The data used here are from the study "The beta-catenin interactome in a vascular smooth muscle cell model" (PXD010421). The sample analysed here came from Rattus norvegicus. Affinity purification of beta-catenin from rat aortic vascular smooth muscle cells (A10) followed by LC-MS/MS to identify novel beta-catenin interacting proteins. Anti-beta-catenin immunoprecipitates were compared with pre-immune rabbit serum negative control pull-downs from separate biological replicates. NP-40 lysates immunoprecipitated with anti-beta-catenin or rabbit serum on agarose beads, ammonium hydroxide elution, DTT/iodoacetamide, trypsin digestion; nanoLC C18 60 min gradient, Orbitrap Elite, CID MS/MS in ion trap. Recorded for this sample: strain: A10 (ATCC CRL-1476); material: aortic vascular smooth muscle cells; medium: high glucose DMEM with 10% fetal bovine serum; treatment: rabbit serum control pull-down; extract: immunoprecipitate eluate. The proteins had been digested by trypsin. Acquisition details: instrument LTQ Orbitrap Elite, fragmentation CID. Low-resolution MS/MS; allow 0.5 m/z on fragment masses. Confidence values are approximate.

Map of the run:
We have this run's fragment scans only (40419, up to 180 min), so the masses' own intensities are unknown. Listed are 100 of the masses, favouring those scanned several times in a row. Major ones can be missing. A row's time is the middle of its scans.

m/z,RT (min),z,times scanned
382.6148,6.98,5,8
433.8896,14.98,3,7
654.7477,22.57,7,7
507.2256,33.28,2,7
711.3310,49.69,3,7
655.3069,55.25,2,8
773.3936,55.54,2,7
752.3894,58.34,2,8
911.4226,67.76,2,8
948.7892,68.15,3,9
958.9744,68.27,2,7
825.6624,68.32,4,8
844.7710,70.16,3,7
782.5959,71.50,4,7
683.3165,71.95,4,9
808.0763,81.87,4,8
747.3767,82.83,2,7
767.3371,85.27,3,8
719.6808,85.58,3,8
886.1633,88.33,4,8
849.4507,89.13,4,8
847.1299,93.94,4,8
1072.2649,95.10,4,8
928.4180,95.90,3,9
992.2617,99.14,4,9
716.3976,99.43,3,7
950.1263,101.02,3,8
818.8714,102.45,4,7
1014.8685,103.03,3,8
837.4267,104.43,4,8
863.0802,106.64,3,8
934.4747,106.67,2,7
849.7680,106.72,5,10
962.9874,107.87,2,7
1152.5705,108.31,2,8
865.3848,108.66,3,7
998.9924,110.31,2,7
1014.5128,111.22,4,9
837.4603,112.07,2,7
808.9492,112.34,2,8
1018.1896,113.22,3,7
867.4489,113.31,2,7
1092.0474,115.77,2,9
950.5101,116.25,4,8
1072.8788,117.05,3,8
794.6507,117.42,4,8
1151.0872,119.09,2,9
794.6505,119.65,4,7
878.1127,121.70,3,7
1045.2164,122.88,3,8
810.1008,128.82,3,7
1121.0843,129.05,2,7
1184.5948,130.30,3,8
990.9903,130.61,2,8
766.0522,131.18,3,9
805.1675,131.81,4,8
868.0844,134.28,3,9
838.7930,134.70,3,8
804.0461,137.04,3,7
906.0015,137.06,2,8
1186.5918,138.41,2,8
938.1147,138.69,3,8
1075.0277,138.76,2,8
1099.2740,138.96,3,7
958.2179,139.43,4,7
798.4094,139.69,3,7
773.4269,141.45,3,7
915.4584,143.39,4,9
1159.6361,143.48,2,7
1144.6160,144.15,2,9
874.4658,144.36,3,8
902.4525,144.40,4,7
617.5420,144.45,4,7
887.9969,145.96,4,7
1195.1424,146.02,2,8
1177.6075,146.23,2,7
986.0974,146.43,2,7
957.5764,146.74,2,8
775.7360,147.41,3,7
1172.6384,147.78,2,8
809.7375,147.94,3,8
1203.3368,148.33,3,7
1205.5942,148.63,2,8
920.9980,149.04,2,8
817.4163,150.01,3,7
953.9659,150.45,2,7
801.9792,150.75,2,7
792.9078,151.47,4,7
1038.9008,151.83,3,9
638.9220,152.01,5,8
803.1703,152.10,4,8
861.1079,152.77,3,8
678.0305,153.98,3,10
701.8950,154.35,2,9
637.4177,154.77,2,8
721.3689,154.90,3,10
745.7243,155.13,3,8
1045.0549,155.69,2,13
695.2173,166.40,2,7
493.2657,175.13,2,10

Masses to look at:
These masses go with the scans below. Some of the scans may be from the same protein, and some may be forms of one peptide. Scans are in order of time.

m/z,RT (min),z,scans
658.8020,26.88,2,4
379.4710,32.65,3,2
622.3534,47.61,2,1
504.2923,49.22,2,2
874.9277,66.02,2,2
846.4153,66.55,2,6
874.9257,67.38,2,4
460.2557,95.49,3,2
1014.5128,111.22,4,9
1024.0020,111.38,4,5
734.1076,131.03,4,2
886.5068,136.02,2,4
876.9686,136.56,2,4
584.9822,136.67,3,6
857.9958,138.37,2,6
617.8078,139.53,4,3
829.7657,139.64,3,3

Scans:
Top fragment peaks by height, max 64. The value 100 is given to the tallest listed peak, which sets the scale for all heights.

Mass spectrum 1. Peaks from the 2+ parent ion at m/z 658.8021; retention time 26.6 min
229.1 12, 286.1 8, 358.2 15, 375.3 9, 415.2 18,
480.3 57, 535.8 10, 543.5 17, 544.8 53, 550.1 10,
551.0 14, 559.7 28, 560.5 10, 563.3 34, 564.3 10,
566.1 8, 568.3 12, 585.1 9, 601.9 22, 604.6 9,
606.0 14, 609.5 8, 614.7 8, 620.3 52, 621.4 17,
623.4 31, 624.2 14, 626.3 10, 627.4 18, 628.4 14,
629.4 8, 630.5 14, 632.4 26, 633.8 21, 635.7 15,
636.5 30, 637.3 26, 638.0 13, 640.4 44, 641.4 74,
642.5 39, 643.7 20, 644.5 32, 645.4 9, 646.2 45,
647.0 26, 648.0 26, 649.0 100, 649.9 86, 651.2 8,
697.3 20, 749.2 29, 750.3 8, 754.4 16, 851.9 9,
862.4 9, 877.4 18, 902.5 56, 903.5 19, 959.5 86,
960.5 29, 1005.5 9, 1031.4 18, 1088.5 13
Candidate: IDEPLEGSE[Carbamidomethyl]DR
ID confidence: tentative
Close rivals: IDEPLEGSED[Carbamidomethyl]R (speculative)
These differ only in where the modification sits.
Annotated peaks, taking the likeliest candidate: 229.1 b2, 358.2 b3, 375.3 y6^2, 480.3 y8^2, 544.8 y9^2, 563.3 y4, 564.3 y4 M+1, 568.3 b5, 620.3 y5, 621.4 y5 M+1, 697.3 b6, 749.2 y6, 750.3 y6 M+1, 754.4 b7, 862.4 y7, 959.5 y8, 960.5 y8 M+1, 1088.5 y9

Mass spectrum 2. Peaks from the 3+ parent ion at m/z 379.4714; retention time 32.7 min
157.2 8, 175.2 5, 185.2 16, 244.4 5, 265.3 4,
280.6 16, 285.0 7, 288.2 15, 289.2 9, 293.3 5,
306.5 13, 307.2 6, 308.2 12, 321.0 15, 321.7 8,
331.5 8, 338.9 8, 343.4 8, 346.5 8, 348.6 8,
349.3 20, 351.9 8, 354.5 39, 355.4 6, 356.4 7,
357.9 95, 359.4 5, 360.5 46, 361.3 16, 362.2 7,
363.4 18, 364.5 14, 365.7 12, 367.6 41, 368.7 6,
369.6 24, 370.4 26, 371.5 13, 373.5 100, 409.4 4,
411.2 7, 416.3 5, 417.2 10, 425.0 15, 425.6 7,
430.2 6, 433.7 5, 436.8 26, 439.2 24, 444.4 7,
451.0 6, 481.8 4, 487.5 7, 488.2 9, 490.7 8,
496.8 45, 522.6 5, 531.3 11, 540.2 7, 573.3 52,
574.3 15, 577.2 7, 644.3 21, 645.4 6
Candidate: GSDFDC[Carbamidomethyl]ELR and a calcium ion in place of two protons (+37.947 Da), position not fixed by the fragments
ID confidence: good
Annotated peaks: 175.2 y1, 288.2 y2, 360.5 b6^2, 365.7 y5^2, 373.5 precursor-18^3, 417.2 y3, 425.0 b7^2, 439.2 y6^2, 496.8 y7^2, 540.2 y8^2, 577.2 y4

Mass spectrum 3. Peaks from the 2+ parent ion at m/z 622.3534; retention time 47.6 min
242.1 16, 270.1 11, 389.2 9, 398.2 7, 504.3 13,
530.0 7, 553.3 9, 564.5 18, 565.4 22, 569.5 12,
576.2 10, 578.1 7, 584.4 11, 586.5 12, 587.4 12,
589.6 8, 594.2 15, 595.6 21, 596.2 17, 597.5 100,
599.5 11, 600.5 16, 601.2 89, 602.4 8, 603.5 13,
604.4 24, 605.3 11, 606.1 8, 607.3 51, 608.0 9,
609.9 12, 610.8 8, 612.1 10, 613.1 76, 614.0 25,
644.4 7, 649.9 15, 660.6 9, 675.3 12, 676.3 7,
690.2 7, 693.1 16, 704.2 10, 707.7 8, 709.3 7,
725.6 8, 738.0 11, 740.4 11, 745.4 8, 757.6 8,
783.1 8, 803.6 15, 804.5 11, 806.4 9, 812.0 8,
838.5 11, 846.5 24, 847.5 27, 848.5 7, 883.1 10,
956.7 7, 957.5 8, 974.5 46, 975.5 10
Candidate: [Carbamidomethyl]-VLQTQLDTLR
ID confidence: tentative
Annotated peaks: 242.1 a2, 270.1 b2, 389.2 y3, 398.2 b3, 504.3 y4, 613.1 precursor-18^2, 740.4 b6, 745.4 y6, 838.5 b7-17, 846.5 y7, 957.5 y8-17, 974.5 y8, 975.5 y8 M+1

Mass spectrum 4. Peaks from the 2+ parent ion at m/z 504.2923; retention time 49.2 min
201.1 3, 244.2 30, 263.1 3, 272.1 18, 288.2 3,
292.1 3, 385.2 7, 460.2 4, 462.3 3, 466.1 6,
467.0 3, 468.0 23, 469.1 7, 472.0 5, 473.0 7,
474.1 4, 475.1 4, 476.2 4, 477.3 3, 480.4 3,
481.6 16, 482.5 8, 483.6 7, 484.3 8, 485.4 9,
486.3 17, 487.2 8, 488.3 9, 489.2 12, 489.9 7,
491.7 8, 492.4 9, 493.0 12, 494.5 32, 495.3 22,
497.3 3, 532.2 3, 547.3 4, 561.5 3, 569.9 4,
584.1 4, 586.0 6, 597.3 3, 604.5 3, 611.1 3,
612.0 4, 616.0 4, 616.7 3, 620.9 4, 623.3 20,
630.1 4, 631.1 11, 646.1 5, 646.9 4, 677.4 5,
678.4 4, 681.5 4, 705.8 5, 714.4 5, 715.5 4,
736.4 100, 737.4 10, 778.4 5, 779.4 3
Candidate: [Carbamidomethyl]-TIIFVETK
ID confidence: speculative
Annotated peaks: 244.2 a2, 272.1 b2, 385.2 b3, 476.2 y4, 532.2 b4, 623.3 y5, 736.4 y6, 737.4 y6 M+1

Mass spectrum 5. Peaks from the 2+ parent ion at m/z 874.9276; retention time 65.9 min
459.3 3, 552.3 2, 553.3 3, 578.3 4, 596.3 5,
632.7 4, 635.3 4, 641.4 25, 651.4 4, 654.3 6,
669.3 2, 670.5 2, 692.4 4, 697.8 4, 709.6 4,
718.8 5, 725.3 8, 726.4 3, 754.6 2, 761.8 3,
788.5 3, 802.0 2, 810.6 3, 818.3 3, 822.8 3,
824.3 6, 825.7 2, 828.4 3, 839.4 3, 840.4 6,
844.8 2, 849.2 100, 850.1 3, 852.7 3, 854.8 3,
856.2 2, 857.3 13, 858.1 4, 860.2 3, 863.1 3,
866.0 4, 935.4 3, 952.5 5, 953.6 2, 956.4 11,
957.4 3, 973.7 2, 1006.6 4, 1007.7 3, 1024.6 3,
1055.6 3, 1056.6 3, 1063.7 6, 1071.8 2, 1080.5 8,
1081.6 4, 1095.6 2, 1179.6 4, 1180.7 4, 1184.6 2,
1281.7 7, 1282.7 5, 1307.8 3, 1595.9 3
Candidate: ELAQQVQQVAD[Carbamidomethyl]DYGK
ID confidence: speculative
Close rivals: ELAQQVQQVADD[Carbamidomethyl]YGK (speculative)
These differ only in where the modification sits.
Annotated peaks, taking the likeliest candidate: 552.3 b5-18, 553.3 b5-17, 641.4 a6, 651.4 b6-18, 654.3 y5, 669.3 b6, 725.3 y6, 726.4 y6 M+1, 824.3 y7, 866.0 precursor-18^2, 935.4 y8-17, 952.5 y8, 953.6 y8 M+1, 1006.6 b9-18, 1024.6 b9, 1080.5 y9, 1081.6 y9 M+1, 1095.6 b10, 1179.6 y10

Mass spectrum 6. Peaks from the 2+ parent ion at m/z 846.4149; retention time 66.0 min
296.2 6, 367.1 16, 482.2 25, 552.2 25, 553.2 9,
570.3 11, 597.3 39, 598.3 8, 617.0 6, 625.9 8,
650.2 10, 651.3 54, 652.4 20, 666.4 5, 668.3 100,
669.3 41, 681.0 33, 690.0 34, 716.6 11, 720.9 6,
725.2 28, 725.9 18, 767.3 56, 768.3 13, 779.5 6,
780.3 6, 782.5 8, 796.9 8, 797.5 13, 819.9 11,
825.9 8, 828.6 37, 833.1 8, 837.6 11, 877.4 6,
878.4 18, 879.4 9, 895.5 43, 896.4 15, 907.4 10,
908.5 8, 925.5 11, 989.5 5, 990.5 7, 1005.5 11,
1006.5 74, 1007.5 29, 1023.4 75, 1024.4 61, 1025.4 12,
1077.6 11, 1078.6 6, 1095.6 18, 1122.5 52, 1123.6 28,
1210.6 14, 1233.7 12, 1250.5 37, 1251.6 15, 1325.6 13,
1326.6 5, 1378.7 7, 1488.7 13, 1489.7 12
Candidate: ELAQQVQQVADDYGK
ID confidence: firm
Annotated peaks: 296.2 b3-18, 367.1 y3, 482.2 y4, 552.2 b5-18, 570.3 b5, 597.3 y5, 598.3 y5 M+1, 617.0 y11-18^2, 625.9 y11^2, 650.2 y6-18, 651.3 b6-18, 668.3 y6, 681.0 y12-18^2, 690.0 y12^2, 767.3 y7, 768.3 y7 M+1, 779.5 b7-18, 780.3 b7-17, 837.6 precursor-18^2, 877.4 y8-18, 895.5 y8, 896.4 y8 M+1, 907.4 b8-18, 925.5 b8, 1006.5 b9-18, 1023.4 y9, 1077.6 b10-18, 1095.6 b10, 1122.5 y10, 1123.6 y10 M+1, 1210.6 b11, 1250.5 y11, 1251.6 y11 M+1, 1325.6 b12, 1326.6 b12 M+1, 1378.7 y12, 1488.7 b13, 1489.7 b13 M+1

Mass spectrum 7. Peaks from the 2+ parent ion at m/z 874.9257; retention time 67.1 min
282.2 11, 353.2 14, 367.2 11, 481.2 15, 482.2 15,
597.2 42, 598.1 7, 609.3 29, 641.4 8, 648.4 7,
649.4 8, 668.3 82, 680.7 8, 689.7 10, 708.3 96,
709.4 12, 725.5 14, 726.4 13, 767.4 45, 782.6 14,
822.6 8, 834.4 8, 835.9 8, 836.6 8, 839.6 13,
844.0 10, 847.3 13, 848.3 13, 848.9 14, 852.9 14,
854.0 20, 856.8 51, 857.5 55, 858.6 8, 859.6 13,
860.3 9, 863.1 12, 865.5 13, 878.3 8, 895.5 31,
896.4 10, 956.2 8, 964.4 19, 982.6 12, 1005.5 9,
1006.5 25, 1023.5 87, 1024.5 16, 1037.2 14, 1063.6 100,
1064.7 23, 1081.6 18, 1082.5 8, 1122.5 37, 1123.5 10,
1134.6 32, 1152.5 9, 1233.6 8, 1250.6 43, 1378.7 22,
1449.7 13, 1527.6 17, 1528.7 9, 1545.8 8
Compared with scan 6, the neutral mass is about 57.02 Da heavier. Recurring here: that scan's y5, y6, y7, y8, y9, y10, y11 and y12. Moved by the same mass: that scan's b8 to 982.6, b10 to 1152.5, b13 to 1545.8.
Candidate: E[Carbamidomethyl]LAQQVQQVADDYGK
ID confidence: tentative
Close rivals: [Carbamidomethyl]-ELAQQVQQVADDYGK (speculative)
These differ only in where the modification sits.
Annotated peaks, taking the likeliest candidate: 282.2 b2-18, 353.2 b3-18, 367.2 y3, 481.2 b4-18, 482.2 y4 or b4-17, 597.2 y5, 598.1 y5 M+1, 609.3 b5-18, 668.3 y6, 708.3 b6-18, 725.5 y13^2, 726.4 b6, 767.4 y7, 895.5 y8, 896.4 y8 M+1, 964.4 b8-18, 982.6 b8, 1006.5 y9-17, 1023.5 y9, 1024.5 y9 M+1, 1063.6 b9-18, 1064.7 b9-18 M+1, 1081.6 b9, 1082.5 b9 M+1, 1122.5 y10, 1123.5 y10 M+1, 1134.6 b10-18, 1152.5 b10, 1233.6 y11-17, 1250.6 y11, 1378.7 y12, 1449.7 y13, 1527.6 b13-18, 1545.8 b13

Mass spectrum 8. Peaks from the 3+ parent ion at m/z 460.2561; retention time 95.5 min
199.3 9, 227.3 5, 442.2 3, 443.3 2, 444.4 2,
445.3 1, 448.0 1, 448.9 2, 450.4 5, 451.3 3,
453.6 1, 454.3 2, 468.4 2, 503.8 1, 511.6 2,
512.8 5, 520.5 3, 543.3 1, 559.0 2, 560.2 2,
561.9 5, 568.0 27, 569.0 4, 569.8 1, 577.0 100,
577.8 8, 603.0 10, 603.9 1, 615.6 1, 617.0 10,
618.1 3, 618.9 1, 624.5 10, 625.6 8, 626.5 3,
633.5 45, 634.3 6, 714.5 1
Candidate: IILDLISESPIK with a calcium ion in place of two protons (+37.947 Da); the site is not settled
ID confidence: tentative
Annotated peaks: 199.3 a2, 227.3 b2, 520.5 y9^2, 568.0 y10-18^2, 577.0 y10^2, 617.0 b11^2, 624.5 y11-18^2, 633.5 y11^2

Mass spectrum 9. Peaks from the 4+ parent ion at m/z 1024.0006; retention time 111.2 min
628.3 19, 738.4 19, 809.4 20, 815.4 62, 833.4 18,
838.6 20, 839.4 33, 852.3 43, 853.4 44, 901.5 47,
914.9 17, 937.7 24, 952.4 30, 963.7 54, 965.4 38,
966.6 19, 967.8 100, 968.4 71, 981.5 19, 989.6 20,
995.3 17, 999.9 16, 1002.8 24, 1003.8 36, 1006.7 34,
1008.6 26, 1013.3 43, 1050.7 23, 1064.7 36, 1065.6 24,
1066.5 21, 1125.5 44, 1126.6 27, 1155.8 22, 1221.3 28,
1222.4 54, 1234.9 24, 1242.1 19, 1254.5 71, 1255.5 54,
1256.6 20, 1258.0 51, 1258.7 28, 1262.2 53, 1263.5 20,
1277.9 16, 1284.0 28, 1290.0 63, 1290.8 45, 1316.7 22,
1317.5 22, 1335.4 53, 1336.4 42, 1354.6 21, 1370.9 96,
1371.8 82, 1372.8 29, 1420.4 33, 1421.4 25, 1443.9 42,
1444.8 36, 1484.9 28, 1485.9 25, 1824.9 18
Candidate: IIPTLEEGLQLPSPTATSQLPLESDAVEC[Carbamidomethyl]LNYQHYK + a calcium ion in place of two protons (+37.947 Da) (site open)
ID confidence: tentative
Annotated peaks: 738.4 y5, 852.3 y6, 853.4 b8, 901.5 y23^3, 965.4 y7, 966.6 y7 M+1, 1125.5 y8, 1126.6 y8 M+1, 1254.5 y9, 1255.5 y9 M+1, 1277.9 b24^2, 1335.4 b25^2, 1370.9 b26^2, 1420.4 b27^2, 1443.9 y25^2, 1484.9 b28^2

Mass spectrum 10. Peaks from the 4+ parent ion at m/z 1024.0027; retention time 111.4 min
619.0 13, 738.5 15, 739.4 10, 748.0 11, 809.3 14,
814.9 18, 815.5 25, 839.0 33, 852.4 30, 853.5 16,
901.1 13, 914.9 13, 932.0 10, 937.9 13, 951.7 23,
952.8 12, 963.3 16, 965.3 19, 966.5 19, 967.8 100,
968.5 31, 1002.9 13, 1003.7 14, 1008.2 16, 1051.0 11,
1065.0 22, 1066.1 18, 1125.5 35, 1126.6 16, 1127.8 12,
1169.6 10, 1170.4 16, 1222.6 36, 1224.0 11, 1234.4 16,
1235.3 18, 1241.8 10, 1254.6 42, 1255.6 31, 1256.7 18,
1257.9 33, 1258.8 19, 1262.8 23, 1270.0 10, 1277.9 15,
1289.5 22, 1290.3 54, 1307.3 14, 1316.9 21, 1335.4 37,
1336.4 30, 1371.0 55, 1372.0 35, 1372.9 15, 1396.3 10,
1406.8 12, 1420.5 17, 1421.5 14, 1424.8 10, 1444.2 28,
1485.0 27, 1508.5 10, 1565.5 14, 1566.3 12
Candidate: IIPTLEEGLQLPSPTATSQLPLESDAVEC[Carbamidomethyl]LNYQHYK with a potassium ion in place of a proton (+37.956 Da); the site is not settled
ID confidence: tentative
Annotated peaks: 852.4 y6, 965.3 y7, 1125.5 y8, 1126.6 y8 M+1, 1234.4 b23^2, 1254.6 y9, 1255.6 y9 M+1, 1277.9 b24^2, 1335.4 b25^2, 1371.0 b26^2, 1420.5 b27^2, 1485.0 b28^2

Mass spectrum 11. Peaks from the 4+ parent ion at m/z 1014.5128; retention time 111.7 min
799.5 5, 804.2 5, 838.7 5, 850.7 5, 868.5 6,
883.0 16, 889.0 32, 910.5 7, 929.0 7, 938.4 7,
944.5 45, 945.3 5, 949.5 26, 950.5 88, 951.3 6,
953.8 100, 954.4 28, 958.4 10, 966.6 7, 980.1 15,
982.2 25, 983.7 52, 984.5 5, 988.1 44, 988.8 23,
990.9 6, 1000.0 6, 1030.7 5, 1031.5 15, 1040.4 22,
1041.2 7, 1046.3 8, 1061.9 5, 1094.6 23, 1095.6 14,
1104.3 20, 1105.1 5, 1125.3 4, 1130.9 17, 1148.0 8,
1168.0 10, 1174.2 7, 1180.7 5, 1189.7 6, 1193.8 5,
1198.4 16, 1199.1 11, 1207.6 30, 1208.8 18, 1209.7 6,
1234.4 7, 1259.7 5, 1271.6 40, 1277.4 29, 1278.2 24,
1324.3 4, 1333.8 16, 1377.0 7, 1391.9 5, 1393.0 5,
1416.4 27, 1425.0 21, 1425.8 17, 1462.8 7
Candidate: IIPTLEEGLQLPSPTATSQLPLESDAVEC[Carbamidomethyl]LNYQHYK
ID confidence: good
Annotated peaks: 889.0 y23^3, 950.5 y25^3, 966.6 b9, 980.1 b19-18^2, 983.7 y16^2, 988.1 y26^3, 1094.6 b10, 1095.6 b10 M+1, 1104.3 y18^2, 1198.4 y20^2, 1207.6 b11, 1208.8 b11 M+1, 1391.9 b13, 1425.0 y25^2

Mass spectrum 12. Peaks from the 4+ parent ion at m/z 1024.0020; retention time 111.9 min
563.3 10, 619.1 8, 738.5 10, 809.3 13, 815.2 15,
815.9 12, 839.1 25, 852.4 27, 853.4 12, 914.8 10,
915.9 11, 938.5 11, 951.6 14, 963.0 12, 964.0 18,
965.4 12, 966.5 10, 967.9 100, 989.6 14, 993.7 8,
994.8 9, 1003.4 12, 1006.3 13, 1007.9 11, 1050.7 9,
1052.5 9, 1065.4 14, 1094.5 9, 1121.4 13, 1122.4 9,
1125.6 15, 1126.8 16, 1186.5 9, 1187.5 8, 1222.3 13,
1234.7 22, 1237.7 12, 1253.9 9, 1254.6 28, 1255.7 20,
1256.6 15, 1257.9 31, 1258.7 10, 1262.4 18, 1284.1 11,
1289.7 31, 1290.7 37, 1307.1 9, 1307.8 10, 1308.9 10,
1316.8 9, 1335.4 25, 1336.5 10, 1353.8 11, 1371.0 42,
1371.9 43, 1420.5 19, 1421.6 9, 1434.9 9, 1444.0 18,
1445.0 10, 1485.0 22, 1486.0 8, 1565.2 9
Candidate: IIPTLEEGLQLPSPTATSQLPLESDAVEC[Carbamidomethyl]LNYQHYK and a potassium ion in place of a proton (+37.956 Da), position not fixed by the fragments
ID confidence: tentative
Annotated peaks: 563.3 y8^2, 738.5 y5, 852.4 y6, 963.0 y25^3, 965.4 y7, 1125.6 y8, 1254.6 y9, 1255.7 y9 M+1, 1289.7 y34^3, 1335.4 b25^2, 1353.8 y10, 1371.0 b26^2, 1420.5 b27^2, 1444.0 y25^2, 1485.0 b28^2, 1565.2 b29^2

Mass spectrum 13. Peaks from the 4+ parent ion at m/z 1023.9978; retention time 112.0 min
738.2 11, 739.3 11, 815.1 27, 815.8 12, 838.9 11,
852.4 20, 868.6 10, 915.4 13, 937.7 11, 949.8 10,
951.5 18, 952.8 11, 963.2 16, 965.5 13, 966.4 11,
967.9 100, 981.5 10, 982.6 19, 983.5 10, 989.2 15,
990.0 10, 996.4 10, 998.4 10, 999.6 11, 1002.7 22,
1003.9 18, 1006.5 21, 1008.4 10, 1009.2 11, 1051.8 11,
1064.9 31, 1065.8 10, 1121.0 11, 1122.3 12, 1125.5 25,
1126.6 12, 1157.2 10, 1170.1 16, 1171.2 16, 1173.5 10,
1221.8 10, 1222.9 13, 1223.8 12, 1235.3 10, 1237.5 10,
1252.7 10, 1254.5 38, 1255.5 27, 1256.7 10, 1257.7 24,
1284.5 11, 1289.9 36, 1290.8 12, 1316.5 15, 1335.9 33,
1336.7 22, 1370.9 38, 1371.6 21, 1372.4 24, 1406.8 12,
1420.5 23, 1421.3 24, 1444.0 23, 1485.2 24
Candidate: IIPTLEEGLQLPSPTATSQLPLESDAVEC[Carbamidomethyl]LNYQHYK plus a calcium ion in place of two protons (+37.947 Da), site not determined
ID confidence: tentative
Annotated peaks: 738.2 y5, 852.4 y6, 965.5 y7, 989.2 b19^2, 1125.5 y8, 1126.6 y8 M+1, 1252.7 y21^2, 1254.5 y9, 1255.5 y9 M+1, 1289.9 y34^3, 1370.9 b26^2, 1420.5 b27^2

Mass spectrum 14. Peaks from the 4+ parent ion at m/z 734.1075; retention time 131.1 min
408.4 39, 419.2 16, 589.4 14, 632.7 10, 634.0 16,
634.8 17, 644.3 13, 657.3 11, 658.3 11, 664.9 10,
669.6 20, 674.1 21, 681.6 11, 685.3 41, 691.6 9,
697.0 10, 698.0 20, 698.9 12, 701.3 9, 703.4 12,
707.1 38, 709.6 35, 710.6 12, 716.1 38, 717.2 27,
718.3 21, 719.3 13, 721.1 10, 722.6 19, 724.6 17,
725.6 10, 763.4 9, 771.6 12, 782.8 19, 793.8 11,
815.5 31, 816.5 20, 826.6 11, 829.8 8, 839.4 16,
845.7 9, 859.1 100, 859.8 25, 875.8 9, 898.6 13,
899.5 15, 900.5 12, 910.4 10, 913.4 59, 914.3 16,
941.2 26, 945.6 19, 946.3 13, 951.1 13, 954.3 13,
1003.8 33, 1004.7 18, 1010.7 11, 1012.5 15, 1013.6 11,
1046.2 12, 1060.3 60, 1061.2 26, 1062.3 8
Candidate: VPYPVFESNPEFLYVEGLPEGIPFR and a calcium ion in place of two protons (+37.947 Da), position not fixed by the fragments
ID confidence: tentative
Annotated peaks: 408.4 y7^2, 419.2 y3, 589.4 y5, 685.3 b6-18, 703.4 b6, 815.5 y7, 816.5 y7 M+1, 951.1 y16^2, 1003.8 b17^2, 1060.3 b18^2

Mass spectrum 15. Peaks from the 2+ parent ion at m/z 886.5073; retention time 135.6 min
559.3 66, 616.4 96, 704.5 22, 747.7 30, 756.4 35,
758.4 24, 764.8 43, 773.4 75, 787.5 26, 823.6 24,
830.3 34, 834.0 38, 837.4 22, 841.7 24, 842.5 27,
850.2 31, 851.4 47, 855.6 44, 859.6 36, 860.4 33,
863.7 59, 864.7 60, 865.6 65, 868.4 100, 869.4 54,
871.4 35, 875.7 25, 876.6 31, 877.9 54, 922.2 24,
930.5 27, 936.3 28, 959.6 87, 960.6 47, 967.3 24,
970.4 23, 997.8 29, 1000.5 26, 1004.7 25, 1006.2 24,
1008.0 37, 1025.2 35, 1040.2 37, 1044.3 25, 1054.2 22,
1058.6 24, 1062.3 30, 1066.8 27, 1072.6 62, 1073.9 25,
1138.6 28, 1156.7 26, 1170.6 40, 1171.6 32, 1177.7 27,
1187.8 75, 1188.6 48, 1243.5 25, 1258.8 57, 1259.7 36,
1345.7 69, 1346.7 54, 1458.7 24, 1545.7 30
Candidate: ILSISADIETIGE[Carbamidomethyl]ILK
ID confidence: fair
Annotated peaks: 559.3 y4, 616.4 y5, 773.4 y14^2, 830.3 y7 or y15^2, 877.9 precursor-18^2, 959.6 y8, 960.6 y8 M+1, 1072.6 y9, 1138.6 b11-18, 1156.7 b11, 1187.8 y10, 1188.6 y10 M+1, 1258.8 y11, 1259.7 y11 M+1, 1345.7 y12, 1346.7 y12 M+1, 1458.7 y13, 1545.7 y14

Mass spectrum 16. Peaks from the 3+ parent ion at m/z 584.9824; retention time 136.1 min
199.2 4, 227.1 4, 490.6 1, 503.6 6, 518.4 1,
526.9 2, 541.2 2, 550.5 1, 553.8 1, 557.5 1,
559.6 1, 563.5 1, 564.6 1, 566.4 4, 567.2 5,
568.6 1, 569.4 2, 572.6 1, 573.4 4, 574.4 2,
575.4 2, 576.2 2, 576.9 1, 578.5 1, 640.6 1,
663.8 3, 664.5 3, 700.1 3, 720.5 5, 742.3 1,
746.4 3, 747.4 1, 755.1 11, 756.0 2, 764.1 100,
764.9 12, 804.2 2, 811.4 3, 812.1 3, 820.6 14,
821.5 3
Candidate: ILSISADIETIGEILK plus a calcium ion in place of two protons (+37.947 Da), site not determined
ID confidence: tentative
Annotated peaks: 199.2 a2, 227.1 b2, 663.8 y12^2, 720.5 y13^2, 755.1 y14-18^2, 764.1 y14^2, 820.6 y15^2

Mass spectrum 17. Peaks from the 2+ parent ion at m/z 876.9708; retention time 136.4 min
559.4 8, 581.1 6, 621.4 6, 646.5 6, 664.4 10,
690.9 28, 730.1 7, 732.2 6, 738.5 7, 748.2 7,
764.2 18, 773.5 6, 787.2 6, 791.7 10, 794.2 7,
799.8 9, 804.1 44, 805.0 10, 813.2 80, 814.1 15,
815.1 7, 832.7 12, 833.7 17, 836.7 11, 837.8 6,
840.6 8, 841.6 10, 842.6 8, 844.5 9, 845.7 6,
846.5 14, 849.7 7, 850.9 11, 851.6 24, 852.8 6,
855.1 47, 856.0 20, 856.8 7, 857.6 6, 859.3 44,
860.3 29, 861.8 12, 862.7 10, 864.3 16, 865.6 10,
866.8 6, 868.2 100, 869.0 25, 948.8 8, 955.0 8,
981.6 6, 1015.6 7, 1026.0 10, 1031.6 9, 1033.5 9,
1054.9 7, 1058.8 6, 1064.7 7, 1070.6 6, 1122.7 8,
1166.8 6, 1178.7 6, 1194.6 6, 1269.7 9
Candidate: no reliable match

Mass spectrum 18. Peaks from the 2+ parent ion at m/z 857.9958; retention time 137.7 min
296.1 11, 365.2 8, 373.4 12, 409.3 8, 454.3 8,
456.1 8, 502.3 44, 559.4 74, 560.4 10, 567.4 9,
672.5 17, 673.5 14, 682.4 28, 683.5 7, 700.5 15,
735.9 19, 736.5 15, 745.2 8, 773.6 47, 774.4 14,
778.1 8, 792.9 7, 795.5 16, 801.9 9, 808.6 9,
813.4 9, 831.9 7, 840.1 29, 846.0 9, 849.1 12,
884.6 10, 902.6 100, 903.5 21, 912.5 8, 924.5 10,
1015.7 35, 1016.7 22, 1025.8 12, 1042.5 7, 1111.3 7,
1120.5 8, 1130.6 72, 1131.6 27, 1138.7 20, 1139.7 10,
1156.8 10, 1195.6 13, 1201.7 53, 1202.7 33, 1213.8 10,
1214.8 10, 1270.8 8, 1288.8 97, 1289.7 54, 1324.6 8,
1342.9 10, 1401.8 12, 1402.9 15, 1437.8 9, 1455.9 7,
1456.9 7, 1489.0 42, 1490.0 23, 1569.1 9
Candidate: ILSISADIETIGEILK
ID confidence: firm
Annotated peaks: 373.4 y3, 409.3 b4-18, 502.3 y4, 559.4 y5, 560.4 y5 M+1, 567.4 b6-18, 672.5 y6, 682.4 b7-18, 683.5 b7-18 M+1, 700.5 b7, 745.2 y14^2, 773.6 y7, 774.4 y7 M+1, 795.5 b8-18, 813.4 b8, 849.1 precursor-18^2, 884.6 y8-18, 902.6 y8, 903.5 y8 M+1, 924.5 b9-18, 1015.7 y9, 1016.7 y9 M+1, 1130.6 y10, 1131.6 y10 M+1, 1138.7 b11-18, 1139.7 b11-18 M+1, 1156.8 b11, 1201.7 y11, 1202.7 y11 M+1, 1213.8 b12, 1214.8 b12 M+1, 1270.8 y12-18, 1288.8 y12, 1289.7 y12 M+1, 1401.8 y13, 1437.8 b14-18, 1455.9 b14, 1456.9 b14 M+1, 1489.0 y14, 1490.0 y14 M+1, 1569.1 b15

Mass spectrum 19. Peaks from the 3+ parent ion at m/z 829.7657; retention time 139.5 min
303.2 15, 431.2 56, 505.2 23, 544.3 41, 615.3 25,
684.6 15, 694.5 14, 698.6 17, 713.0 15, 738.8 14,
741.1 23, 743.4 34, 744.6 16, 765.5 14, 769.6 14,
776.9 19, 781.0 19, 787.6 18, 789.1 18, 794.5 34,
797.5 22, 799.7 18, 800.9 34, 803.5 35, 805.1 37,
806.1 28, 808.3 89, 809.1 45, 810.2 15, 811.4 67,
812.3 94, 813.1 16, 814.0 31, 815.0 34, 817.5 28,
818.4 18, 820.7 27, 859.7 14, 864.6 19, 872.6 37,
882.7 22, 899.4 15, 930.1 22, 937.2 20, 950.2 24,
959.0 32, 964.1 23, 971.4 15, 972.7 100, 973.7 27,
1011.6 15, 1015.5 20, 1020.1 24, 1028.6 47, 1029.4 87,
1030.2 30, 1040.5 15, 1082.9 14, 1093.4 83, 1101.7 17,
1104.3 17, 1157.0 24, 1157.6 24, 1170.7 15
Candidate: [Carbamidomethyl]-KAEALAQISAAFEDLEQALQQR
ID confidence: tentative
Close rivals: KAE[Carbamidomethyl]ALAQISAAFEDLEQALQQR (speculative)
These differ only in where the modification sits.
Annotated peaks, taking the likeliest candidate: 303.2 y2, 431.2 y3, 544.3 y4, 615.3 y5, 694.5 b13^2, 743.4 y6, 744.6 y6 M+1, 803.5 y14^2, 808.3 b15^2, 872.6 y7, 937.2 b17^2, 972.7 b18^2, 1020.1 b19-18^2, 1029.4 b19^2, 1040.5 b10, 1093.4 b20^2, 1157.0 b21^2

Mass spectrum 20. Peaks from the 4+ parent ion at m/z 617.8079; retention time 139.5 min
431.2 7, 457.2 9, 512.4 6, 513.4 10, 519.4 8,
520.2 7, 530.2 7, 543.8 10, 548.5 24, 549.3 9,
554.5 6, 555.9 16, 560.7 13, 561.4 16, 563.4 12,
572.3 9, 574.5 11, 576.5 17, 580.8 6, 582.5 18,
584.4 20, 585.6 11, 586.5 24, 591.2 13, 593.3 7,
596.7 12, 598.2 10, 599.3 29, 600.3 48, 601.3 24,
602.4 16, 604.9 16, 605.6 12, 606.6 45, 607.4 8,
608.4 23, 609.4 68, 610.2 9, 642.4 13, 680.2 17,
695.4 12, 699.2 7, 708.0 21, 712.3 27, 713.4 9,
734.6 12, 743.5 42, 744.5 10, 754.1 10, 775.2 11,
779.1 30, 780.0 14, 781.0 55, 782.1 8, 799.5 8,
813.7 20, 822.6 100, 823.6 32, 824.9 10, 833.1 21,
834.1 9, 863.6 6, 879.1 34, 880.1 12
Candidate: KAEALAQISAAFEDLEQALQQR with a calcium ion in place of two protons (+37.947 Da) (unlocalised)
ID confidence: good
Annotated peaks: 431.2 y3, 512.4 y8^2, 513.4 b5, 584.4 b6, 708.0 y11^2, 743.5 y6 or y12^2, 779.1 y13^2, 822.6 y14^2, 863.6 b16^2, 879.1 y15^2

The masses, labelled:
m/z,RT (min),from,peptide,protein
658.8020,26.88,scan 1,IDEPLEGSE[Carbamidomethyl]DR (only a guess),"Hnrnpk, if the peptide is right"
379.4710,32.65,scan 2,"GSDFDC[Carbamidomethyl]ELR plus a calcium ion in place of two protons (+37.947 Da), site not determined",Hnrnpk
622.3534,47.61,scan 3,[Carbamidomethyl]-VLQTQLDTLR (uncertain),"Trim3, if the peptide is right"
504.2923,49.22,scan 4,[Carbamidomethyl]-TIIFVETK (only a guess),"Ddx17, if the peptide is right"
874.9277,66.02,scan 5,ELAQQVQQVAD[Carbamidomethyl]DYGK (only a guess),"Ddx17, if the peptide is right"
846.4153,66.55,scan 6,ELAQQVQQVADDYGK,Ddx17
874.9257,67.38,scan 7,E[Carbamidomethyl]LAQQVQQVADDYGK (uncertain),"Ddx17, if the peptide is right"
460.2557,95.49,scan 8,"IILDLISESPIK plus a calcium ion in place of two protons (+37.947 Da), site not determined (only a guess)","Hnrnpk, if the peptide is right"
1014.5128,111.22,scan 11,IIPTLEEGLQLPSPTATSQLPLESDAVEC[Carbamidomethyl]LNYQHYK,Hnrnpk
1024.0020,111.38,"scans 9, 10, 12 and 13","IIPTLEEGLQLPSPTATSQLPLESDAVEC[Carbamidomethyl]LNYQHYK and a potassium ion in place of a proton (+37.956 Da), position not fixed by the fragments (only a guess)","Hnrnpk, if the peptide is right"
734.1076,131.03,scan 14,VPYPVFESNPEFLYVEGLPEGIPFR + a calcium ion in place of two protons (+37.947 Da) (site open) (only a guess),"Gtf2i, if the peptide is right"
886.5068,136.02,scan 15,ILSISADIETIGE[Carbamidomethyl]ILK (uncertain),"Hnrnpk, if the peptide is right"
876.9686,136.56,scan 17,unknown,-
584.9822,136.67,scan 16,ILSISADIETIGEILK + a calcium ion in place of two protons (+37.947 Da) (site open) (only a guess),"Hnrnpk, if the peptide is right"
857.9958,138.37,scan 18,ILSISADIETIGEILK,Hnrnpk
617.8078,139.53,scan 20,"KAEALAQISAAFEDLEQALQQR plus a calcium ion in place of two protons (+37.947 Da), site not determined",Trim3
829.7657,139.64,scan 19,[Carbamidomethyl]-KAEALAQISAAFEDLEQALQQR (only a guess),"Trim3, if the peptide is right"

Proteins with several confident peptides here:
- Scans 2, 11 and 18: 3 peptides of Heterogeneous nuclear ribonucleoprotein K (Hnrnpk, P61980). These scans cover residues 87-102 and 104-148 of its 463 residues. Scans 1, 8, 9, 10, 12, 13, 15 and 16 may belong here too.